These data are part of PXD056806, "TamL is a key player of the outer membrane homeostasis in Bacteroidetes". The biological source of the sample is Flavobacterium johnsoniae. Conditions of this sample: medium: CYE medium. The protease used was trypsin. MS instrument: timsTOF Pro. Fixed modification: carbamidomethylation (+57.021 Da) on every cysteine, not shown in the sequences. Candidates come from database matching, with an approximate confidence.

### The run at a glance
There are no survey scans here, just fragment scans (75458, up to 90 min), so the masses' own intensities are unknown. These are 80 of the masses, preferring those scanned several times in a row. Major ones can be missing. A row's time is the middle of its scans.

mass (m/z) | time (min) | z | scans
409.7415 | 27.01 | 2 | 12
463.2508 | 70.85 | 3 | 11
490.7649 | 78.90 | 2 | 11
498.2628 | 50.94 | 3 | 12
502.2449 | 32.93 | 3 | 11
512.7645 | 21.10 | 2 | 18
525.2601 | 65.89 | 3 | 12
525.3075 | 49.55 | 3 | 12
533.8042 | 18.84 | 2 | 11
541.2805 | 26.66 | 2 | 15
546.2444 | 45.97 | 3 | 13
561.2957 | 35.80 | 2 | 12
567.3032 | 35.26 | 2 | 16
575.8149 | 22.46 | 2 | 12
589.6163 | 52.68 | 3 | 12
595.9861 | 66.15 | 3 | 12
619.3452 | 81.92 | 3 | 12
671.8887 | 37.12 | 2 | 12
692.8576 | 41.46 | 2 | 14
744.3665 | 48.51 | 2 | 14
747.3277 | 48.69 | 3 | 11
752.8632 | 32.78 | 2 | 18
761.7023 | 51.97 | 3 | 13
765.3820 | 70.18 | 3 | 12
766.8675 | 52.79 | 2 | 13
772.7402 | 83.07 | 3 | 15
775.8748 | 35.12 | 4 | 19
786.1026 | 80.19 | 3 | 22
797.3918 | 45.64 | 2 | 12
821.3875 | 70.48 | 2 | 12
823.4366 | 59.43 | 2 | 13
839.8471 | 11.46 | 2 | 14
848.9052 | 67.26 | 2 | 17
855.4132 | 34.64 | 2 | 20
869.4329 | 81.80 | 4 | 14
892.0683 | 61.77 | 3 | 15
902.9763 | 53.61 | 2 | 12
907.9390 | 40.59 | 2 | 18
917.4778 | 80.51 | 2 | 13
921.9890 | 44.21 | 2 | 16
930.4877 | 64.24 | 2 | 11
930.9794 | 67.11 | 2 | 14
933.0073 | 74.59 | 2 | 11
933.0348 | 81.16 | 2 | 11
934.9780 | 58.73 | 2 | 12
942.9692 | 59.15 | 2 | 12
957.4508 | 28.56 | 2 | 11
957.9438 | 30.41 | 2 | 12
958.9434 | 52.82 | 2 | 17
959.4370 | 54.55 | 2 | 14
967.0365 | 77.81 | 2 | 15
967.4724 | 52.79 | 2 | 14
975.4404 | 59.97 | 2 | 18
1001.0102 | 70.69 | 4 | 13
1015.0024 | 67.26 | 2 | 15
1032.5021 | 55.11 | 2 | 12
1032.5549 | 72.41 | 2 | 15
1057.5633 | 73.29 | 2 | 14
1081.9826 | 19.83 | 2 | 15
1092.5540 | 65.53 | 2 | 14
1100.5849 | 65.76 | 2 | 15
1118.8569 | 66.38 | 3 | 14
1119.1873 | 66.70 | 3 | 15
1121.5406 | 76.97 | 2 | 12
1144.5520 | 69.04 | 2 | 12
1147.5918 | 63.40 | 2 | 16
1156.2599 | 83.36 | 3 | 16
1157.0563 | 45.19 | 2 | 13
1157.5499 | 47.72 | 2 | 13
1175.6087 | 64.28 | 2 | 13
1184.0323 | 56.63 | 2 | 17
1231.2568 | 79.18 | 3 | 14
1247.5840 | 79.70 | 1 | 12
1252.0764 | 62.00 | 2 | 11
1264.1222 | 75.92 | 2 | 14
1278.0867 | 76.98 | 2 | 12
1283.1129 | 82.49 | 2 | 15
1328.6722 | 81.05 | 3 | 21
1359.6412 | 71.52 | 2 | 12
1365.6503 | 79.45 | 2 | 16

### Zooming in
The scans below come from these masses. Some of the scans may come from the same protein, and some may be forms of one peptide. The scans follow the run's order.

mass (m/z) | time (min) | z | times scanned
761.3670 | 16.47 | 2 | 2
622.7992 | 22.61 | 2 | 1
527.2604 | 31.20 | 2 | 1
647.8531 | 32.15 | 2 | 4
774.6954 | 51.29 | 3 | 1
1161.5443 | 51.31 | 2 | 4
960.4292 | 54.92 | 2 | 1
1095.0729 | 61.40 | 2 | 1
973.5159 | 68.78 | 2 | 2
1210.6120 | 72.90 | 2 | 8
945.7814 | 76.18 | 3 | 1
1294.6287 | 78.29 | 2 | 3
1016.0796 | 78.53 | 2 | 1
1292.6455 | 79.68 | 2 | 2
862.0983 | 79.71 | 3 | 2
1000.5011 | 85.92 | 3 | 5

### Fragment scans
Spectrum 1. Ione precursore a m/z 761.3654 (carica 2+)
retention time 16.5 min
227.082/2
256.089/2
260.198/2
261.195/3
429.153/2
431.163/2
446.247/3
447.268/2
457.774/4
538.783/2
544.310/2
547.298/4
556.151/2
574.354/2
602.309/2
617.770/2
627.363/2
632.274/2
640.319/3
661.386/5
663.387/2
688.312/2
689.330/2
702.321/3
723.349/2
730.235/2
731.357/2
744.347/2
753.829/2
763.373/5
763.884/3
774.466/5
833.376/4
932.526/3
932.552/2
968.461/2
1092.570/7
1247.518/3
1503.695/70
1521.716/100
First choice: QDGECGTLSKGELK (prob. 0.90)
Peaks accounted for: 260.198 = y2 | 574.354 = y5 | 661.386 = y6 | 774.466 = y7 | 932.552 = y9 | 1092.570 = y10 | 688.312 = b13(2+) | 457.774 = y9-H2O(2+) | 602.309 = y11-H2O(2+) | 730.235 = b7-H2O | 1521.716 = p

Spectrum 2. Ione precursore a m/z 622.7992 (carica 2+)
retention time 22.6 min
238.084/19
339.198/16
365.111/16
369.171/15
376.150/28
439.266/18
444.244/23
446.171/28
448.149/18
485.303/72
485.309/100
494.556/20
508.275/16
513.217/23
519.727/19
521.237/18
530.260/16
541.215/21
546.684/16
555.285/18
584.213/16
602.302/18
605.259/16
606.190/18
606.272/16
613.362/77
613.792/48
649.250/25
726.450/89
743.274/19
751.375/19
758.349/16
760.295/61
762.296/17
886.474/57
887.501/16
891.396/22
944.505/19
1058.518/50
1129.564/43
First choice: DAN(deam)GCIQPAAVK (prob. 0.98)
Peaks accounted for: 485.309 = y5 | 613.362 = y6 | 726.450 = y7 | 886.474 = y8 | 1058.518 = y10 | 1129.564 = y11 | 760.295 = b7 | 743.274 = b7-NH3 | 613.792 = p-H2O(2+) | 446.171 = internal-N(deam)GCI

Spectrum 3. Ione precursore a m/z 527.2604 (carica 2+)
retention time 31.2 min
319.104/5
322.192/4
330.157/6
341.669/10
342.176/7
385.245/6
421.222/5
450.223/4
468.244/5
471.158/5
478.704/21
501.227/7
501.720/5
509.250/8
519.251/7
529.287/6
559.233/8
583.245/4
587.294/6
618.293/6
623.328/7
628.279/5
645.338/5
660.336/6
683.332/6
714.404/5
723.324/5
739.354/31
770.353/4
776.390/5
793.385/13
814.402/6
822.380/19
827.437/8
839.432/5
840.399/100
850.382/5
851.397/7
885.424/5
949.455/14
First choice: NVTGTCVFR (prob. 0.70); alternatively another sequence or form (prob. 0.30)
Peaks accounted for: 322.192 = y2 | 341.669 = y5(2+) | 739.354 = y6 | 840.399 = y7 | 822.380 = y7-H2O | 319.104 = internal-GTC

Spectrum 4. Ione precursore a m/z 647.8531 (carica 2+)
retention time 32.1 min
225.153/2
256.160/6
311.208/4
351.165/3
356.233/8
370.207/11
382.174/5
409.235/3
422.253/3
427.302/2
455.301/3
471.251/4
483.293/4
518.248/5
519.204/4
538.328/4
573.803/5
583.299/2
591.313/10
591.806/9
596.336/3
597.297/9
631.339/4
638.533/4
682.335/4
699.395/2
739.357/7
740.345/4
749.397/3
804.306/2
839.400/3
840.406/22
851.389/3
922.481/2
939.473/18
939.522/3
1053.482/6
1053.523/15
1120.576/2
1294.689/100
First choice: LKNVTGTCVFR (prob. 0.99)
Peaks accounted for: 682.335 = y5 | 739.357 = y6 | 840.406 = y7 | 939.473 = y8 | 1053.523 = y9 | 591.313 = y10(2+) | 356.233 = b3 | 455.301 = b4 | 1120.576 = b10 | 518.248 = y9-H2O(2+) | 538.328 = b5-H2O | 596.336 = b6-NH3 | 427.302 = a4 | 1294.689 = p

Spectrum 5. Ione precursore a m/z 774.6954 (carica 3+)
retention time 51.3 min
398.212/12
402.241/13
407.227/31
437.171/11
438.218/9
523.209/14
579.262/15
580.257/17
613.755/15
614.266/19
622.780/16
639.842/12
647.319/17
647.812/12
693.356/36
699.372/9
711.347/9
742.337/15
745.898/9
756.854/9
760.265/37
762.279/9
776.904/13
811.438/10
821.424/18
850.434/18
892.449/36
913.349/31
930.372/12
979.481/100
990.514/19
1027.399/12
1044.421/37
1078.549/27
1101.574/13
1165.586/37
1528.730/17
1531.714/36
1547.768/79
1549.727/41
First choice: NQNCNELGNISVSAQGGTAPYK (prob. 0.90)
Peaks accounted for: 407.227 = y3 | 693.356 = y7 | 821.424 = y8 | 892.449 = y9 | 979.481 = y10 | 1078.549 = y11 | 1165.586 = y12 | 639.842 = y13(2+) | 760.265 = b6 | 930.372 = b8 | 1044.421 = b9 | 438.218 = y9-NH3(2+) | 913.349 = b8-NH3 | 1027.399 = b9-NH3

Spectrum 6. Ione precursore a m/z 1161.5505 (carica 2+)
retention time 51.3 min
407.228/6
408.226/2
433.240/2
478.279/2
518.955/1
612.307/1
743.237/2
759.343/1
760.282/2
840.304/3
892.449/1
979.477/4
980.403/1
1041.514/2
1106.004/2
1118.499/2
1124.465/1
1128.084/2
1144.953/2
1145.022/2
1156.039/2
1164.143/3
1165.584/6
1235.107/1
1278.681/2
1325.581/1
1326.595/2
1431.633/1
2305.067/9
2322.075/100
The same neutral mass as scan 5, in a different charge state and at about the same time. The peaks in common include that scan's b6, y3, y9, y10 and y12.
First choice: NQNCNELGNISVSAQGGTAPYK (prob. 0.90)
Peaks accounted for: 407.228 = y3 | 892.449 = y9 | 979.477 = y10 | 1165.584 = y12 | 1278.681 = y13 | 760.282 = b6 | 743.237 = b6-NH3 | 1325.581 = b12-H2O | 1326.595 = b12-NH3 | 2322.075 = p

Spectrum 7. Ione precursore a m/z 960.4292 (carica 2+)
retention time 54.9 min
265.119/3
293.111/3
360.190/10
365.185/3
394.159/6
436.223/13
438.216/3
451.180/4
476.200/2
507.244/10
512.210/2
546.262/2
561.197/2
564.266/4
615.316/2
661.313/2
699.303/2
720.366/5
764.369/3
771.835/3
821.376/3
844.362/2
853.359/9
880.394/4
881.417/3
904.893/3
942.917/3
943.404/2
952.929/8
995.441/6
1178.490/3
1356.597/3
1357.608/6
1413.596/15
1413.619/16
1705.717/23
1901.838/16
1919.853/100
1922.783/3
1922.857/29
First choice: ITYEGPTYDCNGIASMK (prob. 0.99)
Peaks accounted for: 365.185 = y3 | 436.223 = y4 | 720.366 = y7 | 880.394 = y8 | 995.441 = y9 | 1356.597 = y12 | 1413.619 = y13 | 771.835 = y14(2+) | 1705.717 = y15 | 853.359 = y15(2+) | 507.244 = b4 | 564.266 = b5 | 661.313 = b6 | 844.362 = y15-H2O(2+) | 360.190 = b3-H2O | 546.262 = b5-H2O | 1919.853 = p | 394.159 = internal-TYE | 451.180 = internal-TYEG

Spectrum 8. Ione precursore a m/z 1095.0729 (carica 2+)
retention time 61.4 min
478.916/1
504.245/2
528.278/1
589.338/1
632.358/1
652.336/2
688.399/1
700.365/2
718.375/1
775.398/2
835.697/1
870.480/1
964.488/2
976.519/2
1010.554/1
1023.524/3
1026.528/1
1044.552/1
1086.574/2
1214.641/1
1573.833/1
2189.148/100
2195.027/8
First choice: TAPFSITGLSSGSHTIEIKDK (prob. 0.90)
Peaks accounted for: 632.358 = y5 | 1214.641 = y11 | 1044.552 = y20(2+) | 504.245 = b5 | 718.375 = b7 | 775.398 = b8 | 700.365 = b7-H2O | 870.480 = b9-H2O | 2189.148 = p

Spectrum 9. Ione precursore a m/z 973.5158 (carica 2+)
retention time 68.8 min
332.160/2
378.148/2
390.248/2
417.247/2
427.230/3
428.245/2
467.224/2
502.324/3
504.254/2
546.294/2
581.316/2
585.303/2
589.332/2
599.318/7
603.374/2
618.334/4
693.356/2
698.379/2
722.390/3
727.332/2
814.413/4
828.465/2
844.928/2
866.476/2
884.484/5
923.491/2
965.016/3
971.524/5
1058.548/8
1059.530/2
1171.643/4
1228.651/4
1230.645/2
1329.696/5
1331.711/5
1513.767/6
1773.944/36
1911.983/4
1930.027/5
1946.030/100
First choice: TAPFSITGLSSGSHTIEIK (prob. 0.99)
Peaks accounted for: 502.324 = y4 | 603.374 = y5 | 884.484 = y8 | 971.524 = y9 | 1058.548 = y10 | 1171.643 = y11 | 1228.651 = y12 | 1329.696 = y13 | 1773.944 = y17 | 504.254 = b5 | 866.476 = y8-H2O | 599.318 = b6-H2O | 965.016 = p-NH3(2+) | 1946.030 = p | 332.160 = internal-PFS | 546.294 = internal-PFSIT

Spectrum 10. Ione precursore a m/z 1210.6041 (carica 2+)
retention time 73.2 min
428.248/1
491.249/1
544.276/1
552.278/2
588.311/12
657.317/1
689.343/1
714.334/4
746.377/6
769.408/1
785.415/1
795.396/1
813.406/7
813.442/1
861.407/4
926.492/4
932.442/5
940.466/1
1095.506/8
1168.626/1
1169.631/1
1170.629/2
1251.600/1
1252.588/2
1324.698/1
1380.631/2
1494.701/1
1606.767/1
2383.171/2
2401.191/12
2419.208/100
First choice: ATITVNSVNGGSNNYVIYEFTR with an M+1 precursor (prob. 0.55); alternatively another sequence or form (prob. 0.45)
Peaks accounted for: 552.278 = y4 | 769.408 = b8-NH3 | 940.466 = b10-NH3

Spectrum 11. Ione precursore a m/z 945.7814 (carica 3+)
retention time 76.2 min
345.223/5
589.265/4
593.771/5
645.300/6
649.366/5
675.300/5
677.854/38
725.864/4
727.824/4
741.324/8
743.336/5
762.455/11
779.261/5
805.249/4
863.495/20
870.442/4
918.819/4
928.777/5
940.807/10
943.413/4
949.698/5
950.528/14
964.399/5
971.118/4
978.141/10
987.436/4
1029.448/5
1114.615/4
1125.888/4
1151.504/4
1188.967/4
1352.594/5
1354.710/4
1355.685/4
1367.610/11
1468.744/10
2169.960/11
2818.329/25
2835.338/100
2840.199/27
First choice: SNKWENYNMSLNPGSYSTLDFVIR (prob. 0.90)
Peaks accounted for: 649.366 = y5 | 762.455 = y6 | 863.495 = y7 | 950.528 = y8 | 1354.710 = y12 | 677.854 = y12(2+) | 1468.744 = y13 | 645.300 = b5 | 1367.610 = b11 | 741.324 = b12(2+) | 943.413 = b16(2+) | 1151.504 = b20(2+) | 725.864 = y13-H2O(2+) | 675.300 = b11-H2O(2+) | 2169.960 = b19-NH3 | 2835.338 = p

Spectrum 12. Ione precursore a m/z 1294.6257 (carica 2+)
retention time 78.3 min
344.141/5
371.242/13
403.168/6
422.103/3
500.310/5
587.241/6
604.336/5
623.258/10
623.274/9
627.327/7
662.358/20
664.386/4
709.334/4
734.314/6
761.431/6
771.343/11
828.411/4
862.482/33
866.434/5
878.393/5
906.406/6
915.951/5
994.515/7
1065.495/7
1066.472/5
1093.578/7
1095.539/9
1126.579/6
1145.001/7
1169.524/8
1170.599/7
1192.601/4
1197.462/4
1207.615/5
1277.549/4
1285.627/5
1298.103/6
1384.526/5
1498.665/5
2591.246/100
First choice: SYSAVDFGNDLTLDDITVYQVPR (prob. 0.90)
Peaks accounted for: 371.242 = y3 | 662.358 = y5 | 761.431 = y6 | 862.482 = y7 | 623.274 = b6 | 1169.524 = b11 | 1498.665 = b14 | 1285.627 = p-H2O(2+)

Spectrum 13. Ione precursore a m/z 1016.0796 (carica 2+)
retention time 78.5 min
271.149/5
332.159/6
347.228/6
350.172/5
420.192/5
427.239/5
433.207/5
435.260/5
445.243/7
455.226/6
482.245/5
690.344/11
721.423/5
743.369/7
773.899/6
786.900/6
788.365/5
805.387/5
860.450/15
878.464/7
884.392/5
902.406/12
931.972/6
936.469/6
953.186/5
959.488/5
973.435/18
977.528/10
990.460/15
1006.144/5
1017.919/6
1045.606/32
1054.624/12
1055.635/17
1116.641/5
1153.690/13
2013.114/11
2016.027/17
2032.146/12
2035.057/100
First choice: TFTITQSVVPVLVNATVNK (prob. 0.60); alternatively another sequence or form (prob. 0.40)
Peaks accounted for: 1054.624 = y10 | 1153.690 = y11 | 350.172 = b3 | 878.464 = b8 | 977.528 = b9 | 332.159 = b3-H2O | 445.243 = b4-H2O | 860.450 = b8-H2O

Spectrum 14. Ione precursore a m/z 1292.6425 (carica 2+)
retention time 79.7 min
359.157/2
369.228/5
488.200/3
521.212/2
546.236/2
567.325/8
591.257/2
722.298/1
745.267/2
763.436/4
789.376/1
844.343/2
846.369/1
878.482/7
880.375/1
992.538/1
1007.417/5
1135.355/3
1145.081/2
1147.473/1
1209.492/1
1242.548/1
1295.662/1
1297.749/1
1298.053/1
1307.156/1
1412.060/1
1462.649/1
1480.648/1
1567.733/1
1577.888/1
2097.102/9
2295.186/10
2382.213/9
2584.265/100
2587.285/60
First choice: DSSPTPCVYAMTGIIIDPVPTPPR (prob. 0.90)
Peaks accounted for: 369.228 = y3 | 567.325 = y5 | 763.436 = y7 | 878.482 = y8 | 1577.888 = y15 | 2097.102 = y19 | 2295.186 = y21 | 2382.213 = y22 | 488.200 = b5 | 844.343 = b8 | 1007.417 = b9 | 1209.492 = b11 | 1480.648 = b14 | 1462.649 = b14-H2O | 591.257 = internal-PCVYA | 722.298 = internal-PCVYAM

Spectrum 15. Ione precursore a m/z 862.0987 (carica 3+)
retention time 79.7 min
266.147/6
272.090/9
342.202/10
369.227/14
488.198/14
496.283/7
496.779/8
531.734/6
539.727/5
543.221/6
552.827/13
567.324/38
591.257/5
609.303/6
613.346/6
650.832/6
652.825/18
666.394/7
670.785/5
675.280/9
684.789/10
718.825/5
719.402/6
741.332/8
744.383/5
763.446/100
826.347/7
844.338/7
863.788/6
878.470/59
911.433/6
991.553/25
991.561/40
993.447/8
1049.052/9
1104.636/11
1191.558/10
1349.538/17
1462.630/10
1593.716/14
The same neutral mass as scan 14, at another charge and at about the same time. Recurring here: that scan's b5, b8, y3, y5, y7 and y8.
First choice: DSSPTPCVYAMTGIIIDPVPTPPR (prob. 0.90)
Peaks accounted for: 369.227 = y3 | 567.324 = y5 | 666.394 = y6 | 763.446 = y7 | 878.470 = y8 | 991.561 = y9 | 496.283 = y9(2+) | 1104.636 = y10 | 552.827 = y10(2+) | 1049.052 = y19(2+) | 488.198 = b5 | 844.338 = b8 | 1593.716 = b15 | 272.090 = b3-H2O | 826.347 = b8-H2O | 1349.538 = b13-H2O | 1462.630 = b14-H2O | 342.202 = internal-IID | 591.257 = internal-PCVYA

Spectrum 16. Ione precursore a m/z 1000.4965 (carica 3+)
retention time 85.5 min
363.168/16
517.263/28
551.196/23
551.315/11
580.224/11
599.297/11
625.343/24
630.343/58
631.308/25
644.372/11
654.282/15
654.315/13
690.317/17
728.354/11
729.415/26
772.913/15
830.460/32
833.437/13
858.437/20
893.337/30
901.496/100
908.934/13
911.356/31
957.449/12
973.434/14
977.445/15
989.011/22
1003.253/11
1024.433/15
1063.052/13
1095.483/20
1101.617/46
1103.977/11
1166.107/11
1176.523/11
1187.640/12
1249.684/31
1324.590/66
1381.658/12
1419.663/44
First choice: DAFGCTSTAIAQTIANEFTVATVLTDGPK (prob. 0.90)
Peaks accounted for: 517.263 = y5 | 630.343 = y6 | 729.415 = y7 | 830.460 = y8 | 901.496 = y9 | 1101.617 = y11 | 551.315 = y11(2+) | 551.196 = b5 | 911.356 = b9 | 1024.433 = b10 | 1095.483 = b11 | 1324.590 = b13 | 772.913 = y15-H2O(2+) | 1166.107 = y23-NH3(2+) | 893.337 = b9-H2O | 1419.663 = b14-H2O

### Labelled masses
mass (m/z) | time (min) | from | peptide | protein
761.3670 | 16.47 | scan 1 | QDGECGTLSKGELK | FLG2 of Homo sapiens, a contaminant
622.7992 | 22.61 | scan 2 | DAN(deam)GCIQPAAVK | sprB
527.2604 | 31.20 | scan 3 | NVTGTCVFR (uncertain) | sprB, if the peptide is right
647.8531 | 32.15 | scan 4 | LKNVTGTCVFR | sprB
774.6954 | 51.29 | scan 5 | NQNCNELGNISVSAQGGTAPYK | sprB
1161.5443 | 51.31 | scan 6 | NQNCNELGNISVSAQGGTAPYK | sprB
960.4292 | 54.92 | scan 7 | ITYEGPTYDCNGIASMK | sprB
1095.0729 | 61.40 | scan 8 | TAPFSITGLSSGSHTIEIKDK | sprB
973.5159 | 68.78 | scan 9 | TAPFSITGLSSGSHTIEIK | sprB
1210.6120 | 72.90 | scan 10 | ATITVNSVNGGSNNYVIYEFTR with an M+1 precursor (uncertain) | sprB, if the peptide is right
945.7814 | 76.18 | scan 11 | SNKWENYNMSLNPGSYSTLDFVIR | sprB
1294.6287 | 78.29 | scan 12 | SYSAVDFGNDLTLDDITVYQVPR | sprB
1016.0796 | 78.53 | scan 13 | TFTITQSVVPVLVNATVNK (uncertain) | sprB, if the peptide is right
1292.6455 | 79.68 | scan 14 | DSSPTPCVYAMTGIIIDPVPTPPR | sprB
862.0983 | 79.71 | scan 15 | DSSPTPCVYAMTGIIIDPVPTPPR | sprB
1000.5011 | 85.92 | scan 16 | DAFGCTSTAIAQTIANEFTVATVLTDGPK | sprB

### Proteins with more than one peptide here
- Scans 2, 4, 5, 6, 7, 8, 9, 11, 12, 14, 15 and 16: 10 peptides of SprB (sprB, A1E5U5). These scans cover residues 255-265, 592-632, 843-889, 2853-2881, 3376-3397, 3433-3444 and 3496-3516 of its 6497 residues. Scans 3, 10 and 13 may belong here too.